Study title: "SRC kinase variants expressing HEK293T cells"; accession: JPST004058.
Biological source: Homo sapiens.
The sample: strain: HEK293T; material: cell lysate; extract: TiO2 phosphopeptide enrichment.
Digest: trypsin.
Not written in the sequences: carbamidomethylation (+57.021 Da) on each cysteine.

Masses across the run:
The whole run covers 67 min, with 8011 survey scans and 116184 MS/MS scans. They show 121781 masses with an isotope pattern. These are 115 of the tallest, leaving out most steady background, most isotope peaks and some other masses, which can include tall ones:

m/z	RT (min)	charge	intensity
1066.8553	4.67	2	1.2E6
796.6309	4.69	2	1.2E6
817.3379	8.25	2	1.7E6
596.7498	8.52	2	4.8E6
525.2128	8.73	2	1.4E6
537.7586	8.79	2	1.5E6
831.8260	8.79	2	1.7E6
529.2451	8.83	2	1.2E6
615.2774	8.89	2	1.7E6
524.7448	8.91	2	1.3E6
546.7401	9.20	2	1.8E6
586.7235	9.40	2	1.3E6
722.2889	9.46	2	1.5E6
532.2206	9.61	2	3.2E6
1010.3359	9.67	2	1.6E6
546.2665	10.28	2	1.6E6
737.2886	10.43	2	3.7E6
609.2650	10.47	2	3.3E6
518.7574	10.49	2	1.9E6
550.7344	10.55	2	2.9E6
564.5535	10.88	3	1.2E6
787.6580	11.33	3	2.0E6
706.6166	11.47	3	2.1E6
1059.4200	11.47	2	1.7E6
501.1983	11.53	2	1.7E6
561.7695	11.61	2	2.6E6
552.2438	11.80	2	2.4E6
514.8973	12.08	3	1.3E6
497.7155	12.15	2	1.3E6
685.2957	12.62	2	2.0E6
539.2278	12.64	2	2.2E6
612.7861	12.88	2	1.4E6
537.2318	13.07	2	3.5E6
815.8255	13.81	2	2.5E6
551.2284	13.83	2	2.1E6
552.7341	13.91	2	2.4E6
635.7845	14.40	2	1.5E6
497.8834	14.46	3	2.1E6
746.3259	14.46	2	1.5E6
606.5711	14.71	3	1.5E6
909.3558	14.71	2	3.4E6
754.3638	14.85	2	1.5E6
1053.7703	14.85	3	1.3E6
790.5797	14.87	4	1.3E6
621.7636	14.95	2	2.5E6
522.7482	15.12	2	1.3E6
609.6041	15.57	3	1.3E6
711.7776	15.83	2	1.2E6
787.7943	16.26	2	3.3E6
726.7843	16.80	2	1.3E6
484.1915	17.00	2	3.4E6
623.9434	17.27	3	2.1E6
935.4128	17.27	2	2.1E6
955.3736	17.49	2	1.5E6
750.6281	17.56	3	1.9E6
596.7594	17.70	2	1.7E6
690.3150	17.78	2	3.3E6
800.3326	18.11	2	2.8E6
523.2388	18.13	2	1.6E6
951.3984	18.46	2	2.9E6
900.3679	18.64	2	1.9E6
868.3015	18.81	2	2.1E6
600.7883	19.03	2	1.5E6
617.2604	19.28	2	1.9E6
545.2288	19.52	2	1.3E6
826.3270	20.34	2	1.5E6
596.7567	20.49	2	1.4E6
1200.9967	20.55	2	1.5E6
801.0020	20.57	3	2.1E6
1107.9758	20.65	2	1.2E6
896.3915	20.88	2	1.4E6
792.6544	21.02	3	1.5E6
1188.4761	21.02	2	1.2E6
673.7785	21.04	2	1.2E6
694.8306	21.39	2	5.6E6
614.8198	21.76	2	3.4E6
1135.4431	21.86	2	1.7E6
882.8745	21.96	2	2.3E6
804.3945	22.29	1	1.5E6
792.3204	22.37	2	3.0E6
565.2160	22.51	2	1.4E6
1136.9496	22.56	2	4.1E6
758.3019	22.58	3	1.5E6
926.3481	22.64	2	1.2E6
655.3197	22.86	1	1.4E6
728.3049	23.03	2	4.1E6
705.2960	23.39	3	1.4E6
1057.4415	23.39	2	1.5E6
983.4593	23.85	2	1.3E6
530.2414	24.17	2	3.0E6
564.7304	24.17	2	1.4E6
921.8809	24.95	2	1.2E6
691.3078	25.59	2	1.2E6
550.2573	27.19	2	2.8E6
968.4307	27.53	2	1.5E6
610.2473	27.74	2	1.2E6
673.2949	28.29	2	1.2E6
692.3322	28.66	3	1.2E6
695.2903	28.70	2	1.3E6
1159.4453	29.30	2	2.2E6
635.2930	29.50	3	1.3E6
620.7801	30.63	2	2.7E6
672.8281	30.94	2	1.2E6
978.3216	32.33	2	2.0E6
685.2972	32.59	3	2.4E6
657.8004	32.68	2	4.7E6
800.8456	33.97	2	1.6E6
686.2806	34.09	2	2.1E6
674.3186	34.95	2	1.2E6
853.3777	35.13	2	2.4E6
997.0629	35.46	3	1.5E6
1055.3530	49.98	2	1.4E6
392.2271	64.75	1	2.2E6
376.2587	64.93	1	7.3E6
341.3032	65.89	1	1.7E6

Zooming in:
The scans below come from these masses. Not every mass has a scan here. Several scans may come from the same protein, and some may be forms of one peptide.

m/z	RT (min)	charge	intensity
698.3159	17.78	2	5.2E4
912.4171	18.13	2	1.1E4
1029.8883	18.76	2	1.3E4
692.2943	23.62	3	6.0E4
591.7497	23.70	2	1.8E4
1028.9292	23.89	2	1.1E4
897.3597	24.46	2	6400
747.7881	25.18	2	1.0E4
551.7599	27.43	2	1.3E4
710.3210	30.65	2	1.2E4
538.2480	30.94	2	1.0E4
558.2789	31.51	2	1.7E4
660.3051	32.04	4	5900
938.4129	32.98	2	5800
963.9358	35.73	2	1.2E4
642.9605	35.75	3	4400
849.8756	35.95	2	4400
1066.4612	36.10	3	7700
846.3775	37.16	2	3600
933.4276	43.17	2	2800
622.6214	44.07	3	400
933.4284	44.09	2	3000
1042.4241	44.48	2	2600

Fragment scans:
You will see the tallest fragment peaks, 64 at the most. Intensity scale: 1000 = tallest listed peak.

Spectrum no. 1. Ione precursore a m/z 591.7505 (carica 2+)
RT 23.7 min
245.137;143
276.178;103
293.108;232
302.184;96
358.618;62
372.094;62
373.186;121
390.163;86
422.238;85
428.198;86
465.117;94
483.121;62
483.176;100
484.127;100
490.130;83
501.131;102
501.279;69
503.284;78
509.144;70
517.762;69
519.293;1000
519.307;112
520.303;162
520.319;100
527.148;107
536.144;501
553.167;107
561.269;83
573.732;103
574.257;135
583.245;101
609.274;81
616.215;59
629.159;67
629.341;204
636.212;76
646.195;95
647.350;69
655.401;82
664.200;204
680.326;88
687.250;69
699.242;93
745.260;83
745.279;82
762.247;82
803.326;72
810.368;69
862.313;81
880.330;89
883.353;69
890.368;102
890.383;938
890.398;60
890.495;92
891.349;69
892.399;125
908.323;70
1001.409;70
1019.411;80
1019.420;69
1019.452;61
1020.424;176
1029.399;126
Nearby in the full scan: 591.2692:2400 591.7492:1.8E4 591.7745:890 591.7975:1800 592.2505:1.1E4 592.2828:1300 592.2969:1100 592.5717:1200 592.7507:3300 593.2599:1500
Assignments:
b(2) 293.108
int. Y(+79.97)Q 372.094
int. QPF 373.186
y(4) 422.238
y(5) 519.293
b(3) 536.144
int. Y(+79.97)QPF 616.215
b(4)-H2O 646.195
y(6) 647.350
b(4) 664.200
a(6) 880.330
y(7) 890.383
b(6) 908.323
y(8)-H2O 1001.409
y(8) 1019.420
Putative peptide: YEY(+79.97)QPFAGK
Confidence: 99%
Protein: WD repeat-containing protein 1 (WDR1, O75083)

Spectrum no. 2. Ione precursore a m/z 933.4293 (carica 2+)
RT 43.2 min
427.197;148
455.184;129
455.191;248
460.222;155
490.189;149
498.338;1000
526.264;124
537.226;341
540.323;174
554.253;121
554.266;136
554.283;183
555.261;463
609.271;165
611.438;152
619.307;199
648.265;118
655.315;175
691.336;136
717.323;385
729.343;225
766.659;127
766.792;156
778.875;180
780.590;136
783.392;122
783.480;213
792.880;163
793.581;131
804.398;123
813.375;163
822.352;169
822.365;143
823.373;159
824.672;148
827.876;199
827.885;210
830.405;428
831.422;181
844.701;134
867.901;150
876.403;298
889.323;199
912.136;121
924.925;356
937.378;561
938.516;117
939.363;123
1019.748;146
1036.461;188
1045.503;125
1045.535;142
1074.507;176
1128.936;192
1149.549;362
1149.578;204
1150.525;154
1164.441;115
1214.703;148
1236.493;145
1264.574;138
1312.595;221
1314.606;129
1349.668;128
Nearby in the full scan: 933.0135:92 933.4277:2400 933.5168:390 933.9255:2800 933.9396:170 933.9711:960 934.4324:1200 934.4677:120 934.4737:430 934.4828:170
Assignments:
b(4) 455.191
a(5) 526.264
b(5)-NH3 537.226
b(5) 554.253
b(6) 717.323
b(7)-NH3 813.375
y(6) 822.352
y(13)^2 827.876
b(7) 830.405
y(14)-NH3^2 867.901
y(14)^2 876.403
precursor-NH3^2 924.925
y(7) 937.378
y(8) 1036.461
y(9) 1149.549
y(10) 1312.595
Putative peptide: NPDQVYLVDY(+79.97)GLAYR
Confidence: 55%
Lower-ranked matches: NPDQVYLVDYGLAY(+79.97)R (40%)
Protein: Serine/threonine-protein kinase VRK1 (VRK1, Q99986)

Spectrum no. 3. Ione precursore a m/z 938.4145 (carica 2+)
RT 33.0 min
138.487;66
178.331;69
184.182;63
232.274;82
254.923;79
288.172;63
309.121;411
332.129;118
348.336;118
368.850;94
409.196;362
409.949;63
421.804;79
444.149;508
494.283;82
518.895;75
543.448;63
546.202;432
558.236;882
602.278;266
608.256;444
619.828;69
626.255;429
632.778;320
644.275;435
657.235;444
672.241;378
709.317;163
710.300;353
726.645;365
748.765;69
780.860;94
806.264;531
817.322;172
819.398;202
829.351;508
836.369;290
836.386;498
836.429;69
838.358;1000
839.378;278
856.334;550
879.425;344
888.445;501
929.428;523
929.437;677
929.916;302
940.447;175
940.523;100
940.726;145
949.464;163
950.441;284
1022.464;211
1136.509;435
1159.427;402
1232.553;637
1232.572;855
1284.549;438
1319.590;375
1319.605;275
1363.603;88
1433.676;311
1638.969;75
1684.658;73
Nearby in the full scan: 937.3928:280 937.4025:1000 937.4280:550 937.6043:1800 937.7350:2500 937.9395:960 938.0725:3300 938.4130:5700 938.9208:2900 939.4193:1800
Assignments:
b(3) 444.149
b(5)-H2O 626.255
b(5) 644.275
y(14)-H2O^2 829.351
y(7) 836.369
y(14)^2 838.358
b(7) 856.334
precursor-H2O^2 929.428
precursor-NH3^2 929.916
y(8) 949.464
b(9)-H2O 1022.464
y(11) 1232.572
b(11) 1284.549
y(12) 1319.590
Putative peptide: VTY(+79.97)LSPDAIEDTESQK
Confidence: 98%
Protein: Secretion-regulating guanine nucleotide exchange factor (SERGEF, Q9UGK8)

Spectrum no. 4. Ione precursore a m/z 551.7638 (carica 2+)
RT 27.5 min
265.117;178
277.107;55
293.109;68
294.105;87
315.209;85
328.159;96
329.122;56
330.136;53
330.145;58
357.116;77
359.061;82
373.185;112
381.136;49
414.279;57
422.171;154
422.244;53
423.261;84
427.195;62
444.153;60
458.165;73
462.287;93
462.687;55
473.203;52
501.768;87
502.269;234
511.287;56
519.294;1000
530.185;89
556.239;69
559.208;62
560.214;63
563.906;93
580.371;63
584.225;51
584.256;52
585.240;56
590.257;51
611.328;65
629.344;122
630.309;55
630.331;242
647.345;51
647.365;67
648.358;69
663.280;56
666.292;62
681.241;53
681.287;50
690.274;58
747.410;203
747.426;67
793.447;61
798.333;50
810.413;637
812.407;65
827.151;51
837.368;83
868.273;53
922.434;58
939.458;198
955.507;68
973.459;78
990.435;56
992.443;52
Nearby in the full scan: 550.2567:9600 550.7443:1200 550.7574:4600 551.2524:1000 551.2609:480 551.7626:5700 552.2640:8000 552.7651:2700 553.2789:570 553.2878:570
Relative to scan 1, this peptide measures about 79.97 Da lighter. The peaks in common include that scan's b(2), y(4), y(5) and y(6). Shifted by that mass: that scan's b(4) to 584.225, y(7) to 810.413, y(8) to 939.458.
Assignments:
a(2) 265.117
b(2) 293.109
int. QPF 373.185
y(4) 422.244
y(5)-NH3 502.269
y(5) 519.294
a(4) 556.239
b(4) 584.225
y(6)-NH3 630.331
y(6) 647.345
b(5)-H2O 663.280
b(5) 681.287
y(7) 810.413
y(8)-NH3 922.434
y(8) 939.458
Putative peptide: YEYQPFAGK
Confidence: 99%
Protein: WD repeat-containing protein 1 (WDR1, O75083)

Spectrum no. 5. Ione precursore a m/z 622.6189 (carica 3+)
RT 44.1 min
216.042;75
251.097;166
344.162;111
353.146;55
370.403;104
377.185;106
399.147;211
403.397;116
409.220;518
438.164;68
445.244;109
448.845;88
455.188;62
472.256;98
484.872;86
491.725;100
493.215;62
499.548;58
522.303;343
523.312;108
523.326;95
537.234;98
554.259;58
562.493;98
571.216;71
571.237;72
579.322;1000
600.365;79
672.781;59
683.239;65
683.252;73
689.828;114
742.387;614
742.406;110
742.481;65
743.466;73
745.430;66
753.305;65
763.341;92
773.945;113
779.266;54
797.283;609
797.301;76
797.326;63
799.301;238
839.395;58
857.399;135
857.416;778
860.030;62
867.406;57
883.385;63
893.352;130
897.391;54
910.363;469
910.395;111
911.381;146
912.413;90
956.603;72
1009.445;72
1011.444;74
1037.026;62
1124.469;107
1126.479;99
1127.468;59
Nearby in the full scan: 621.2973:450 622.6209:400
Assignments:
imm. Y(ph) 216.042
y(3) 409.220
b(4)-NH3 438.164
b(4) 455.188
y(4) 522.303
b(5)-NH3 537.234
b(5) 554.259
int. Y(+79.97)LVD 571.216
y(5) 579.322
int. PDQVY(+79.97) 683.239
y(6) 742.387
b(6)-H2O 779.266
b(6) 797.283
y(7)-H2O 839.395
y(7) 857.416
y(14)-H2O^2 867.406
b(7)-NH3 893.352
b(7) 910.363
b(8) 1009.445
b(9) 1124.469
Putative peptide: NPDQVY(+79.97)LVDYGLAYR
Confidence: 99%
Protein: Serine/threonine-protein kinase VRK1 (VRK1, Q99986)

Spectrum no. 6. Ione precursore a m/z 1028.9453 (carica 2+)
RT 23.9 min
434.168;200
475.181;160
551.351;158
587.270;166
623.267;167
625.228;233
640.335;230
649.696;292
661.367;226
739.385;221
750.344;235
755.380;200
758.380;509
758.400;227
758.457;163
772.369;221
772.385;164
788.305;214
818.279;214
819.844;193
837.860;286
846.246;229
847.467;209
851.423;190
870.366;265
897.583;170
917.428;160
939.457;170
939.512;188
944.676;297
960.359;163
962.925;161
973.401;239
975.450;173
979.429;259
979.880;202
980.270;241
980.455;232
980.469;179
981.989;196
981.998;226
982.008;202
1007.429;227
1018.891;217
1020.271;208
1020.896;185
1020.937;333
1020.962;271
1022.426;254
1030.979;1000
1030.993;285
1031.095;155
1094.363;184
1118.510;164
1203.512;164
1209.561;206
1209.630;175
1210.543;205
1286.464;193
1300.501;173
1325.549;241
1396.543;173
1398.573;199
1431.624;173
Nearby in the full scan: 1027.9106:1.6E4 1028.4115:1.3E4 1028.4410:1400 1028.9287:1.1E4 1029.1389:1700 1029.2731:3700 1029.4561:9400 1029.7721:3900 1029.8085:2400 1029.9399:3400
Assignments:
b(4) 434.168
y(6) 758.380
b(10) 917.428
b(12) 1118.510
y(11) 1325.549
b(14) 1396.543
Putative peptide: SMSQGAVANANST(+79.97)PPPYER
Confidence: 30%
Lower-ranked matches: SMSQGAVANANS(+79.97)TPPPYER (25%)
Protein: RNA-binding protein 14 (RBM14, Q96PK6), if the peptide is right

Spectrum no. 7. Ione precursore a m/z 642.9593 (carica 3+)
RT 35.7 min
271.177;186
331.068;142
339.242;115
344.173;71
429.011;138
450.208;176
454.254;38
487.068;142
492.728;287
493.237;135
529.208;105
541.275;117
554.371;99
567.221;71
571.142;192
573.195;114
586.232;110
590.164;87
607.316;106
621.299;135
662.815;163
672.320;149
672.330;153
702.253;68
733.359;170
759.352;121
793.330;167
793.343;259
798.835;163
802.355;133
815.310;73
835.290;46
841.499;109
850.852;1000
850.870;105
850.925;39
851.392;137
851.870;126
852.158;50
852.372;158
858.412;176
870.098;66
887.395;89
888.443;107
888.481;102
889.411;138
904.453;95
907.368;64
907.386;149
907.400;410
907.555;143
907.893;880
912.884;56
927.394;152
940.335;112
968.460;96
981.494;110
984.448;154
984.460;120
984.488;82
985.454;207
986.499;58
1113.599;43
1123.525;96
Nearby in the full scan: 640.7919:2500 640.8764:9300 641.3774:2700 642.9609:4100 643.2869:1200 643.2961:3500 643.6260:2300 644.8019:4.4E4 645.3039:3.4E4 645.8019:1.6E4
Assignments:
y(2)-NH3 271.177
y(7)^2 492.728
b(4)-H2O 567.221
int. LDY(+79.97)T 573.195
y(9)^2 621.299
y(10)-H2O^2 662.815
y(11)^2 793.343
b(6) 815.310
y(12)^2 850.852
y(6) 887.395
y(13)^2 907.400
y(7) 984.460
Putative peptide: LLDY(+79.97)TEKPLY(+79.97)ENLR
Confidence: 95%
Lower-ranked matches: LLDYT(+79.97)EKPLY(+79.97)ENLR (5%)
Protein: Serine/threonine-protein kinase VRK1 (VRK1, Q99986)

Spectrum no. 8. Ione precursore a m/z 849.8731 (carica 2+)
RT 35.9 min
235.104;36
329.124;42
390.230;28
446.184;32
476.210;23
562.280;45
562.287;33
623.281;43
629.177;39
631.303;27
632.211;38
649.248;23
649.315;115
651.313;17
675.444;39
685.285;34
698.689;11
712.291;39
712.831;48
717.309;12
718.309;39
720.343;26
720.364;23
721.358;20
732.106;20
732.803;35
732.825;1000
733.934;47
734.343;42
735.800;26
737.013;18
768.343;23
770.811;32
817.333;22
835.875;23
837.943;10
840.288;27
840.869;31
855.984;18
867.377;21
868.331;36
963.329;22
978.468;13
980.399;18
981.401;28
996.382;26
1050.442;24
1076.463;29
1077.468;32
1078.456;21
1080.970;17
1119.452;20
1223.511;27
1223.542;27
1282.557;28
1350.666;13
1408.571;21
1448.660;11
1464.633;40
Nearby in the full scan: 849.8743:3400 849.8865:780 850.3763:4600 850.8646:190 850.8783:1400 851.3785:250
Assignments:
b(2) 235.104
y(4) 390.230
b(5) 476.210
y(6) 562.280
b(6) 623.281
y(7)-H2O 631.303
int. PSGFY(+79.97) 632.211
y(7) 649.315
y(8) 720.343
y(14)^2 732.825
y(15)^2 768.343
precursor-H2O^2 840.869
b(9) 1050.442
y(10) 1076.463
y(10) isotope 1077.468
b(10)-H2O 1119.452
y(11) 1223.542
b(13) 1408.571
y(14) 1464.633
Putative peptide: YAPSGFY(+79.97)IASGDVSGK
Confidence: 99%
Protein: WD repeat-containing protein 1 (WDR1, O75083)

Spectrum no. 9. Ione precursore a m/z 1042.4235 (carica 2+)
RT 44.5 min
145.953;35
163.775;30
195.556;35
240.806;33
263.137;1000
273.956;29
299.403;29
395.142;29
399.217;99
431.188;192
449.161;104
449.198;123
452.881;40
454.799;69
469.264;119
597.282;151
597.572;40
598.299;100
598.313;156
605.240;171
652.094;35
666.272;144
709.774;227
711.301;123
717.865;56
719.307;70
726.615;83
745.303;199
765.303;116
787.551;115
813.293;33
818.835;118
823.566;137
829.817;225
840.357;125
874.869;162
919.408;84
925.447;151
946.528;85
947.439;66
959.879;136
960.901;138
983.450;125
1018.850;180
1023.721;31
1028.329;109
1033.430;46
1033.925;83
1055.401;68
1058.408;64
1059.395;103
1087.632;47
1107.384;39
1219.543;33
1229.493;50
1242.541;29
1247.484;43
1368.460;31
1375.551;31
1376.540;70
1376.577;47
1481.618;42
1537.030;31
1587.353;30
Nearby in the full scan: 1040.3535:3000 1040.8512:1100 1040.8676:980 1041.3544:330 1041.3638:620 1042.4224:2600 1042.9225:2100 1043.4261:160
Assignments:
y(2) 263.137
y(4)-H2O 431.188
y(4) 449.198
b(4) 469.264
b(5) 598.299
y(6) 711.301
b(16)^2 959.879
precursor-H2O^2 1033.430
precursor-NH3^2 1033.925
Putative peptide: HFIAEY(+79.97)DTSTQDFGEPF
Confidence: 55%
Lower-ranked matches: HFIAEYDTS(+79.97)TQDFGEPF (20%); HFIAEYDT(+79.97)STQDFGEPF (5%); HFIAEYDTST(+79.97)QDFGEPF (5%)
Protein: Isoform 2 of Periphilin-1 (PPHLN1, Q8NEY8-2)

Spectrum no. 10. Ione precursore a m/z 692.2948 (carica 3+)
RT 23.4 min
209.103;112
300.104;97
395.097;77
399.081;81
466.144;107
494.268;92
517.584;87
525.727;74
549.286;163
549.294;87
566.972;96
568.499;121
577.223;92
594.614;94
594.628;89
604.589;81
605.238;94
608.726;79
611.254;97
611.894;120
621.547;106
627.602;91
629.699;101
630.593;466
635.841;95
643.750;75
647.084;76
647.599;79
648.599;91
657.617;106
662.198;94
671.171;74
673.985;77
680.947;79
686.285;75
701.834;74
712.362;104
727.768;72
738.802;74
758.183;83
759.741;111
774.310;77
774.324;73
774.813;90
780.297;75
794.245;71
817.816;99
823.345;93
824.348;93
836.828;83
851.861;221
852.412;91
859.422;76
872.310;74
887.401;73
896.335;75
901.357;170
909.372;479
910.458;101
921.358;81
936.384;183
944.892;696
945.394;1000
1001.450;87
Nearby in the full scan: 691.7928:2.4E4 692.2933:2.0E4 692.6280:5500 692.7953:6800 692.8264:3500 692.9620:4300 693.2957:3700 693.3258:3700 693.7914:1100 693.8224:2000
Assignments:
y(5) 549.286
precursor-H2O^3 686.285
y(12)^2 701.834
y(6) 712.362
y(13)^2 823.345
y(14)^2 851.861
y(7) 859.422
y(15)^2 909.372
y(16)-NH3^2 936.384
y(16)^2 944.892
y(16)^2 isotope 945.394
Putative peptide: SVADGY(+79.97)SENNVFYGHHAK
Confidence: 90%
Protein: WD repeat-containing protein 1 (WDR1, O75083)

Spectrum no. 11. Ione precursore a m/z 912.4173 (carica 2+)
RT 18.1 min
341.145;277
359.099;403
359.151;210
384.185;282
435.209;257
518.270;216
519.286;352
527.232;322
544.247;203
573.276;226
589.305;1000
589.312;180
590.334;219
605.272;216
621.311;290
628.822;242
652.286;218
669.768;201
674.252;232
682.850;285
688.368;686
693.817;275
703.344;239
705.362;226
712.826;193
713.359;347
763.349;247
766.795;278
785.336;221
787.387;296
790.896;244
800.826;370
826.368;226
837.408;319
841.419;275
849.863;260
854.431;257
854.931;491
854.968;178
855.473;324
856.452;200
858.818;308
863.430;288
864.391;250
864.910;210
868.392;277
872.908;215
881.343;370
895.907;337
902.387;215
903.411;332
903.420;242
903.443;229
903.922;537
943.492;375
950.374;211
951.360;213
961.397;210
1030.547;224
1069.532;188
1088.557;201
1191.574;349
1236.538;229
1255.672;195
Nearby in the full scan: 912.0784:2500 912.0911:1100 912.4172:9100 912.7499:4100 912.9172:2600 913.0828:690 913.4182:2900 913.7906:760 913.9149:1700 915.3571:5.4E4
Assignments:
b(5)-H2O 384.185
y(5) 518.270
y(6) 589.305
y(7) 688.368
y(16)-H3PO4^2 713.359
y(9) 856.452
precursor-H3PO4^2 863.430
y(19)-NH3^2 868.392
b(10) 881.343
precursor-H2O^2 903.411
precursor-NH3^2 903.922
y(10) 943.492
b(11)-H2O 950.374
y(12)-H3PO4 1069.532
Putative peptide: AGTATSPAGS(+79.97)SPAVAGGTQR
Confidence: 35%
Lower-ranked matches: AGTATS(+79.97)PAGSSPAVAGGTQR (30%); AGTAT(+79.97)SPAGSSPAVAGGTQR (5%)
Protein: Treacle protein (TCOF1, Q13428), if the peptide is right

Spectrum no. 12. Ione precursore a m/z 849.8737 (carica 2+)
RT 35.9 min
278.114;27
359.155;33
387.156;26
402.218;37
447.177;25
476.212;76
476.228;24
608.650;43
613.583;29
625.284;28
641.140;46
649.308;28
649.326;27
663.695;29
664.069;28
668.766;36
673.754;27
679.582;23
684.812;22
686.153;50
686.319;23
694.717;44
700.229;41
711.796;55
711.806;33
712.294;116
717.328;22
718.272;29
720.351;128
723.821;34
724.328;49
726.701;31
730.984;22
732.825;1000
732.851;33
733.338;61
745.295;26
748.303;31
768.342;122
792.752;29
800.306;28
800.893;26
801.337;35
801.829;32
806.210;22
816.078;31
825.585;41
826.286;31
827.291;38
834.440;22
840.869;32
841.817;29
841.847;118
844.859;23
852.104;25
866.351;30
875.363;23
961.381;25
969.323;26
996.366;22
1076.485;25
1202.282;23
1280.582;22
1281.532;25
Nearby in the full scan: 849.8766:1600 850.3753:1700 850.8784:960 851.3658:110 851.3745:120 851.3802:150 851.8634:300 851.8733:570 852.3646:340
Same precursor as scan 8 and at about the same time. Shared peaks include scan 8's b(5), y(7), y(8), y(14)^2 and y(15)^2.
Assignments:
int. SGDV 359.155
b(5) 476.212
y(7) 649.308
y(8) 720.351
y(14)-H2O^2 723.821
y(14)-H2O^2 isotope 724.328
y(14)^2 732.825
int. PSGFY(+79.97)I 745.295
y(15)^2 768.342
precursor-H3PO4^2 800.893
precursor-H2O^2 840.869
b(8)-H2O 961.381
Putative peptide: YAPSGFY(+79.97)IASGDVSGK
Confidence: 90%
Protein: WD repeat-containing protein 1 (WDR1, O75083)

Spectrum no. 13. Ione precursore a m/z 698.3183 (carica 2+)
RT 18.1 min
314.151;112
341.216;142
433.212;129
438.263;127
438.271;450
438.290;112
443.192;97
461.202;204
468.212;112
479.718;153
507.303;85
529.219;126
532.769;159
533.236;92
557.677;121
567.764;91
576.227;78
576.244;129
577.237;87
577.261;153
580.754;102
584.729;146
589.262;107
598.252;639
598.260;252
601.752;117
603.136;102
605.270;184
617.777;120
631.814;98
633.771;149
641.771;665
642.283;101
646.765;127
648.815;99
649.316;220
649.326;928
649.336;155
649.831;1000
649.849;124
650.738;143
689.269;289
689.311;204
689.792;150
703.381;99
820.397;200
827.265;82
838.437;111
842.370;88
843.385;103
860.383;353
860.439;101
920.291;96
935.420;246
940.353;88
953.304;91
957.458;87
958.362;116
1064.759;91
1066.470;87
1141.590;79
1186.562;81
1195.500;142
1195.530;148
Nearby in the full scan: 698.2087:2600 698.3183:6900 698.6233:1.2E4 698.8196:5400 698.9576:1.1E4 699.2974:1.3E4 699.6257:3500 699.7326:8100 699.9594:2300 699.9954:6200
Assignments:
b(3)-H2O 314.151
y(3) 341.216
a(4) 433.212
y(4) 438.271
b(4)-H2O 443.192
b(4) 461.202
y(8)^2 468.212
b(5) 576.227
y(10)-H2O^2 589.262
y(10)^2 598.260
y(5) 605.270
y(11)^2 641.771
precursor-H3PO4^2 649.326
precursor-H3PO4^2 isotope 649.831
precursor-H2O^2 689.311
precursor-NH3^2 689.792
y(7) 820.397
b(8)-H3PO4 860.383
y(8) 935.420
b(8)-H2O 940.353
b(8) 958.362
y(10) 1195.500
Putative peptide: LSMEDSKS(+79.97)PPPK
Confidence: 90%
Lower-ranked matches: LSMEDS(+79.97)KSPPPK (10%)
Protein: Regulation of nuclear pre-mRNA domain-containing protein 1B (RPRD1B, Q9NQG5)

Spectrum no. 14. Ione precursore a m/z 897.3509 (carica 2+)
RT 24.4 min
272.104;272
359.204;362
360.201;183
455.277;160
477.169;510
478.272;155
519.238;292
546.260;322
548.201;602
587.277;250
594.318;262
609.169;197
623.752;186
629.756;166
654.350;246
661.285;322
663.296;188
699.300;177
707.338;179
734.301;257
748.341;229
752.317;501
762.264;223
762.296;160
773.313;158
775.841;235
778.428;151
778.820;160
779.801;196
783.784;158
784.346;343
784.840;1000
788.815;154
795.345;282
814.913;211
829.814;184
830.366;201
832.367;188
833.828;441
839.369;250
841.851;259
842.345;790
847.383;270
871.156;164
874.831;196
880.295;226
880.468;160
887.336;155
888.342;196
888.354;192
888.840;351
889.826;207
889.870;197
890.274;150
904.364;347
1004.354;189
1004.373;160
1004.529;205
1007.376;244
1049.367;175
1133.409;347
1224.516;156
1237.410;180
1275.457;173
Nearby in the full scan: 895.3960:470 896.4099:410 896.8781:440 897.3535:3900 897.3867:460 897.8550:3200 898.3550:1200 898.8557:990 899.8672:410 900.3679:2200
Assignments:
b(3)-H2O 272.104
y(3) 359.204
y(4) 519.238
b(5) 548.201
y(9)^2 623.752
b(6) 661.285
y(5) 762.264
y(12)-NH3^2 779.801
b(8)-NH3 887.336
precursor-H2O^2 888.342
precursor-NH3^2 888.840
b(8) 904.364
y(7) 1004.373
y(8) 1133.409
b(10) 1275.457
Putative peptide: MSAEELENQY(+79.97)CPSR
Confidence: 99%
Protein: Kynurenine formamidase (AFMID, Q63HM1)

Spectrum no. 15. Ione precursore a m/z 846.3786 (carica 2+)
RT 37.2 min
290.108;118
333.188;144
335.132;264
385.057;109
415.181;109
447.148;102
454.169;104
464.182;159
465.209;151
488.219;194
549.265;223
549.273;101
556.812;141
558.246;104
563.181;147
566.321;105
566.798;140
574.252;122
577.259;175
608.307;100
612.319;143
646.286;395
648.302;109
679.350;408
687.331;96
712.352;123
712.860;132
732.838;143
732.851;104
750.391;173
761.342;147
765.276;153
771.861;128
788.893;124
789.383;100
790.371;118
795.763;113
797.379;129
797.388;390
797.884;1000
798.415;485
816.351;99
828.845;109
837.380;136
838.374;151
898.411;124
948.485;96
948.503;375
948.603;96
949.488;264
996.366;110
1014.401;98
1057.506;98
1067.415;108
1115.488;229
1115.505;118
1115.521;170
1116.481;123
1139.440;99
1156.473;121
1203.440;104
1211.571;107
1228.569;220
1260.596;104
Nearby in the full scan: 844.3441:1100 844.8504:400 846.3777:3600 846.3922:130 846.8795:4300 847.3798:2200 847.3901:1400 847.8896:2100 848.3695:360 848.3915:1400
Assignments:
b(3) 335.132
b(4)-NH3 447.148
b(4) 464.182
a(5) 549.265
y(10)^2 558.246
b(5) 577.259
y(5) 608.307
b(6)-H3PO4 646.286
y(6) 679.350
y(7) 750.391
precursor-H3PO4^2 797.388
precursor-H2O^2 837.380
y(9) 948.485
b(9)-NH3 996.366
b(11)-H3PO4 1057.506
b(10)-NH3 1067.415
y(10) 1115.488
y(11) 1228.569
Putative peptide: NGYELS(+79.97)PTAAANFTR
Confidence: 99%
Protein: Proteasome subunit beta type-2 (PSMB2, P49721)

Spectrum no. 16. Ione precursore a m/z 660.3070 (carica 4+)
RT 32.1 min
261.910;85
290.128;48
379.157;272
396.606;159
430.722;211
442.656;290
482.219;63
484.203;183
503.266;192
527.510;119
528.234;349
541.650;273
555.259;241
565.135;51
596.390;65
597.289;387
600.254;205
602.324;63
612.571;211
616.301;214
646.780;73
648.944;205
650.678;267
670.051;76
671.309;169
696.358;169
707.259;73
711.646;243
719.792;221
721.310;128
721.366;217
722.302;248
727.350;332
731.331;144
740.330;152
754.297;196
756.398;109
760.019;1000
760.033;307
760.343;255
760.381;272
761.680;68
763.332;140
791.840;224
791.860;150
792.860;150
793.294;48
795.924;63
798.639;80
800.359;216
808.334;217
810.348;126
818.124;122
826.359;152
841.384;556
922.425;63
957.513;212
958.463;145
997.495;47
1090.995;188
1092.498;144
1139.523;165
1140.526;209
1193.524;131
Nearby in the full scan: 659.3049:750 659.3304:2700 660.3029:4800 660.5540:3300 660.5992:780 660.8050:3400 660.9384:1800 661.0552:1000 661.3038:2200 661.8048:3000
Assignments:
int. PPDSS 484.203
y(12)^3 528.234
int. PPDSSL 597.289
y(5) 616.301
y(19)^3 760.019
y(12)^2 791.840
b(9)-H2O 826.359
y(13)^2 841.384
y(18)^2 1090.995
y(19)^2 1139.523
Putative peptide: TTGTPPDSSLVTY(+79.97)ELHSRPEQDK
Confidence: 60%
Protein: Dynactin subunit 2 (DCTN2, Q13561), if the peptide is right

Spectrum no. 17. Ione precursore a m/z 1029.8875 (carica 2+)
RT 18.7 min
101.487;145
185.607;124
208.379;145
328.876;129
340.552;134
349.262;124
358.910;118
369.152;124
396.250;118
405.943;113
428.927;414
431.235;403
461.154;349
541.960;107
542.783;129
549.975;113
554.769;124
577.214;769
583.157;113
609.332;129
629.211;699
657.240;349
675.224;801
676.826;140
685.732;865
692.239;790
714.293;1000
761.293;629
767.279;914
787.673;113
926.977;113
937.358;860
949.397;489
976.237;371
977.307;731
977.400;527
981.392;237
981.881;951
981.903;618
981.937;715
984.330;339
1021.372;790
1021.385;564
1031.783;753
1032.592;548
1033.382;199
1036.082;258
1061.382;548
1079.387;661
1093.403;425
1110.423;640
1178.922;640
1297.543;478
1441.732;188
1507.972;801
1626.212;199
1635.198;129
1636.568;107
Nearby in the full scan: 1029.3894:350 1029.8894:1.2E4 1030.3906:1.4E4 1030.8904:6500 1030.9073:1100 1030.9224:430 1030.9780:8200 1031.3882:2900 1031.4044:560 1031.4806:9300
Assignments:
b(3) 461.154
y(4)-NH3 657.240
b(6)-NH3 675.224
b(6) 692.239
y(5) 761.293
y(7) 981.392
precursor-NH3^2 1021.372
b(9)-NH3 1061.382
y(8)-NH3 1093.403
y(8) 1110.423
Putative peptide: WCNSGSQEEGYSQY(+79.97)QR
Confidence: 90%
Protein: THO complex subunit 7 (THOC7, Q6I9Y2)

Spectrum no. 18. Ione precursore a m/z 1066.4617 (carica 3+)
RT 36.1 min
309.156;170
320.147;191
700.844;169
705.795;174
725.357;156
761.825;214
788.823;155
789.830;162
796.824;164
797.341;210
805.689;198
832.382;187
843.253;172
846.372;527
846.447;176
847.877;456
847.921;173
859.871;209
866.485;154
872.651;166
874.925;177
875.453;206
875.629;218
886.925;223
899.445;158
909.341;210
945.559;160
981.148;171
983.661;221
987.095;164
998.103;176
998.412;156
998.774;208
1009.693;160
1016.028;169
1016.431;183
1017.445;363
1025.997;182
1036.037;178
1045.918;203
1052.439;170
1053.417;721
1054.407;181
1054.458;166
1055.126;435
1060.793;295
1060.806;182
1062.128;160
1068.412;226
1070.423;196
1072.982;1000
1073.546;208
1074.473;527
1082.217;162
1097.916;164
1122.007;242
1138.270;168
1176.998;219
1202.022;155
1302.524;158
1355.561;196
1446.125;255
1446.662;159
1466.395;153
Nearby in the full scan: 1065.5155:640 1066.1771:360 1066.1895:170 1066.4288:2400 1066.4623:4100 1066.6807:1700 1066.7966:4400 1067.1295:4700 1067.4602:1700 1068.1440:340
Assignments:
b(15)^2 846.372
b(19)^2 1016.431
y(10) 1053.417
precursor-NH3^3 1060.793
b(20)^2 1072.982
Putative peptide: YTELPHGAIS(+79.97)EDQAVGPADIPCDSTGQTST
Confidence: 30%
Lower-ranked matches: Y(+79.97)TELPHGAISEDQAVGPADIPCDSTGQTST (15%); YT(+79.97)ELPHGAISEDQAVGPADIPCDSTGQTST (10%)
Protein: dCTP pyrophosphatase 1 (DCTPP1, Q9H773), if the peptide is right

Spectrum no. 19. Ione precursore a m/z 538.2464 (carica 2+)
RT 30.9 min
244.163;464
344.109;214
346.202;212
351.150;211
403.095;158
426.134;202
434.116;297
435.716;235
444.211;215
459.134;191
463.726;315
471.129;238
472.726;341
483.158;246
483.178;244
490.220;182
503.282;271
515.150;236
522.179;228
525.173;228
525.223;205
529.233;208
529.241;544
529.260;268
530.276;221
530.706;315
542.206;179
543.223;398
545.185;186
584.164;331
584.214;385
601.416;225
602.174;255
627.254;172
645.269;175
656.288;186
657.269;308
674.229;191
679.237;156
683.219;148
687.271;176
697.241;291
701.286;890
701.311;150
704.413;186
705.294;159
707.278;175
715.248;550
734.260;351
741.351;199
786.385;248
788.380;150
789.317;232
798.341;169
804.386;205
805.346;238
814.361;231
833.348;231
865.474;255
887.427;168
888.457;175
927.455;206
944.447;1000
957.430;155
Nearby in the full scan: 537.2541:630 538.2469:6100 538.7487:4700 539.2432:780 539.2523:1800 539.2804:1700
Assignments:
y(2) 244.163
y(7)^2 444.211
y(8)-H2O^2 463.726
y(8)^2 472.726
precursor-H2O^2 529.241
int. Y(+79.97)SLV 543.223
b(5)-H2O 602.174
b(6)-H2O 715.248
y(6) 786.385
y(7) 887.427
y(8) 944.447
Putative peptide: MGTY(+79.97)SLVPK
Confidence: 95%
Protein: Histone-lysine N-methyltransferase EHMT1 (EHMT1, Q9H9B1)

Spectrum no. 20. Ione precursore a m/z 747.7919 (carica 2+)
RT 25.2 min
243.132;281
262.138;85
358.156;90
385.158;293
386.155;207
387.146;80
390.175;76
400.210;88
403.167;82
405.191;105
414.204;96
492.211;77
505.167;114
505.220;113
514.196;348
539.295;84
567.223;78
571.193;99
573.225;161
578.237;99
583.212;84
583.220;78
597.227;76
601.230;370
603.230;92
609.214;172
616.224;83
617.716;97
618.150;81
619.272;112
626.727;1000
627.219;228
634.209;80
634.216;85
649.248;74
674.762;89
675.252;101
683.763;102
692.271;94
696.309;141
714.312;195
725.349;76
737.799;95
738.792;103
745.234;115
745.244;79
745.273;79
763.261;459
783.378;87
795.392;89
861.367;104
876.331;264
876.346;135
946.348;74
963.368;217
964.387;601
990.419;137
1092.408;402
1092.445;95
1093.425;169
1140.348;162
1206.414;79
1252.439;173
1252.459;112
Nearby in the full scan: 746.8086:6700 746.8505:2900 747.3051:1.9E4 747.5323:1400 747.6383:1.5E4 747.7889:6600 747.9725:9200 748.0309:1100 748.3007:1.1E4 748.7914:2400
Assignments:
b(2) 243.132
b(3)-H2O 385.158
b(3) 403.167
y(3) 505.167
b(4)-H2O 514.196
b(5)-H2O 601.230
y(9)-H2O^2 617.716
y(9)^2 626.727
y(4) 634.209
y(10)-NH3^2 674.762
b(6)-H2O 714.312
precursor-H2O^2 738.792
y(5)-H2O 745.244
y(5) 763.261
b(7) 861.367
y(6) 876.346
y(7)-NH3 946.348
y(7) 963.368
b(8) 990.419
y(8) 1092.408
y(9) 1252.439
Putative peptide: ELCESLEEDY(+79.97)K
Confidence: 99%
Protein: SKA complex subunit 1 (SKA1, Q96BD8)

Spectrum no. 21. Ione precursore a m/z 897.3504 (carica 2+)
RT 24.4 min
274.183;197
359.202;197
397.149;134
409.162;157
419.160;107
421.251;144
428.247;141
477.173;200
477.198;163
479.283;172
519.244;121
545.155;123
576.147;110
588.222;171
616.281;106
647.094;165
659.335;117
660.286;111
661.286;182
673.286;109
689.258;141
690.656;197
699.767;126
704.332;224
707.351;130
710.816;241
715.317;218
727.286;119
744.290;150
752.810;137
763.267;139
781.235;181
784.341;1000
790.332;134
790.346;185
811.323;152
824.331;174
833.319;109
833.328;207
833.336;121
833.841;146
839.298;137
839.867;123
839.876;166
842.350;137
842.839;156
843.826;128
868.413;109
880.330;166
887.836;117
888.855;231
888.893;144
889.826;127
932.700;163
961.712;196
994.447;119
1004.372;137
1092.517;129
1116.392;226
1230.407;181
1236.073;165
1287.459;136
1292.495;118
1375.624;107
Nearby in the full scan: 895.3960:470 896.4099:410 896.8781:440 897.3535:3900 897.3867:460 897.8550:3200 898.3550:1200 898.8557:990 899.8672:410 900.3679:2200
The same precursor as scan 14 and at about the same time. The peaks in common include scan 14's b(6), y(3), y(4) and y(7).
Assignments:
y(3) 359.202
b(4) 419.160
y(4) 519.244
b(6) 661.286
y(11)-NH3^2 744.290
b(7) 790.332
y(7) 1004.372
y(8)-NH3 1116.392
Putative peptide: MSAEELENQY(+79.97)CPSR
Confidence: 85%
Protein: Kynurenine formamidase (AFMID, Q63HM1)

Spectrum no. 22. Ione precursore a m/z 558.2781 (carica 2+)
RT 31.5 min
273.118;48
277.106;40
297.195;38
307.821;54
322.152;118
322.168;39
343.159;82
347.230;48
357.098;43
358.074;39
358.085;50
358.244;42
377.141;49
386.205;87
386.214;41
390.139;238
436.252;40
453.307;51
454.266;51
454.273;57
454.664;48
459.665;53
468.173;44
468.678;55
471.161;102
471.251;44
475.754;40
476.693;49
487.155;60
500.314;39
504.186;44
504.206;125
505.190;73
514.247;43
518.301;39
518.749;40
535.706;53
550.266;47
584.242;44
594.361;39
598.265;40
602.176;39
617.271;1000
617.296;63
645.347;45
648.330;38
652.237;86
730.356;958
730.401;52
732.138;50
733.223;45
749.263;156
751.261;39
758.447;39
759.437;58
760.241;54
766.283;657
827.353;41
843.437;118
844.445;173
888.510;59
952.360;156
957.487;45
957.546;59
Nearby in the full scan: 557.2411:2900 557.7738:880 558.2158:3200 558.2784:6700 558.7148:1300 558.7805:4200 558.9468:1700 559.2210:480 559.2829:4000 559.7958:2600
Assignments:
b(3) 273.118
b(4) 386.205
y(2) 390.139
y(3)-NH3 487.155
y(3) 504.186
y(8)-NH3^2 514.247
b(6)-H2O 594.361
y(4) 617.271
y(5) 730.356
y(6) 843.437
y(7) 957.487
Putative peptide: ASNLLLNY(+79.97)K
Confidence: 99%
Protein: Serine/threonine-protein kinase VRK1 (VRK1, Q99986)

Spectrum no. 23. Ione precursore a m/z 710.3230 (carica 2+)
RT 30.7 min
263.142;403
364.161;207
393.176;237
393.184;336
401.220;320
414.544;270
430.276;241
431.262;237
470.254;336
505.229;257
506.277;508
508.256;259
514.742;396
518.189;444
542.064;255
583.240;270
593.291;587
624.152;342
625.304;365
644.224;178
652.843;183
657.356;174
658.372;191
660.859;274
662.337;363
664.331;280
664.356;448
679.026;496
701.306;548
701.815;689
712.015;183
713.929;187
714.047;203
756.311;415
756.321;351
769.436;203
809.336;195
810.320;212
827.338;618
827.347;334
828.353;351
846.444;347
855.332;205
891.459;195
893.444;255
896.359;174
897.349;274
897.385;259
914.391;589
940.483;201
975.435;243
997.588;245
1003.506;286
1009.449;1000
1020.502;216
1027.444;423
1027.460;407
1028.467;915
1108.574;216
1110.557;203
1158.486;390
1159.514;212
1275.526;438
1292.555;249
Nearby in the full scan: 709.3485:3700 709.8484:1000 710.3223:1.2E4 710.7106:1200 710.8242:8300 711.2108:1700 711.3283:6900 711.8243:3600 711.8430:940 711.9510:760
Assignments:
y(3) 393.184
b(8)-H2O^2 505.229
y(5) 593.291
y(6) 664.331
precursor-H2O^2 701.306
precursor-NH3^2 701.815
b(5) 756.311
b(6)-H2O 809.336
b(6)-NH3 810.320
b(6) 827.347
b(6) isotope 828.353
y(8) 891.459
b(7)-H2O 896.359
b(7)-NH3 897.349
b(7) 914.391
b(8)-H2O 1009.449
y(9) 1020.502
b(8) 1027.460
b(9) 1158.486
Putative peptide: Y(+79.97)RENIASLMDK
Confidence: 99%
Protein: Serine/threonine-protein kinase VRK1 (VRK1, Q99986)

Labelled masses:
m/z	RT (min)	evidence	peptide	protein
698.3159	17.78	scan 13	LSMEDSKS(+79.97)PPPK (site uncertain)	RPRD1B
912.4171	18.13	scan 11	AGTATSPAGS(+79.97)SPAVAGGTQR (only a guess)	TCOF1, if the peptide is right
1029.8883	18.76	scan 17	WCNSGSQEEGYSQY(+79.97)QR	THOC7
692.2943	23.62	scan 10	SVADGY(+79.97)SENNVFYGHHAK	WDR1
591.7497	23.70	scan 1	YEY(+79.97)QPFAGK	WDR1
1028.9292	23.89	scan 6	SMSQGAVANANST(+79.97)PPPYER (only a guess)	RBM14, if the peptide is right
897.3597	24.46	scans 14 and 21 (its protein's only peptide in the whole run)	MSAEELENQY(+79.97)CPSR	AFMID (rests on one peptide)
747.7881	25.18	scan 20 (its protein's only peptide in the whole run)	ELCESLEEDY(+79.97)K	SKA1 (rests on one peptide)
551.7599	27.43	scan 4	YEYQPFAGK	WDR1
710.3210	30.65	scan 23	Y(+79.97)RENIASLMDK	VRK1
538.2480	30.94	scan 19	MGTY(+79.97)SLVPK	EHMT1
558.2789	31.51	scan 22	ASNLLLNY(+79.97)K	VRK1
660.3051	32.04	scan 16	TTGTPPDSSLVTY(+79.97)ELHSRPEQDK (uncertain)	DCTN2, if the peptide is right
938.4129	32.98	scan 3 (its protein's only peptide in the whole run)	VTY(+79.97)LSPDAIEDTESQK	SERGEF (rests on one peptide)
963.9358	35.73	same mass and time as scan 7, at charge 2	LLDY(+79.97)TEKPLY(+79.97)ENLR (site uncertain)	VRK1
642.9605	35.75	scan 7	LLDY(+79.97)TEKPLY(+79.97)ENLR (site uncertain)	VRK1
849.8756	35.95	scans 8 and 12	YAPSGFY(+79.97)IASGDVSGK	WDR1
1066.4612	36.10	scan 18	YTELPHGAIS(+79.97)EDQAVGPADIPCDSTGQTST (only a guess)	DCTPP1, if the peptide is right
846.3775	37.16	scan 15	NGYELS(+79.97)PTAAANFTR	PSMB2
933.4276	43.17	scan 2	NPDQVYLVDY(+79.97)GLAYR (site uncertain)	VRK1
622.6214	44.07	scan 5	NPDQVY(+79.97)LVDYGLAYR	VRK1
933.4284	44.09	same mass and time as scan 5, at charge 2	NPDQVY(+79.97)LVDYGLAYR	VRK1
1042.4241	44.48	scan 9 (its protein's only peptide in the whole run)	HFIAEY(+79.97)DTSTQDFGEPF (site uncertain)	PPHLN1 (rests on one peptide)

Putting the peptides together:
- Scans 1, 4, 8, 10 and 12: 3 peptides of WD repeat-containing protein 1 (WDR1, O75083). These scans cover residues 66-81, 96-104 and 517-534 of its 606 residues.
- Scans 2, 5, 7, 22 and 23: 4 peptides of Serine/threonine-protein kinase VRK1 (VRK1, Q99986). These scans cover residues 180-203, 278-288 and 308-321 of its 396 residues.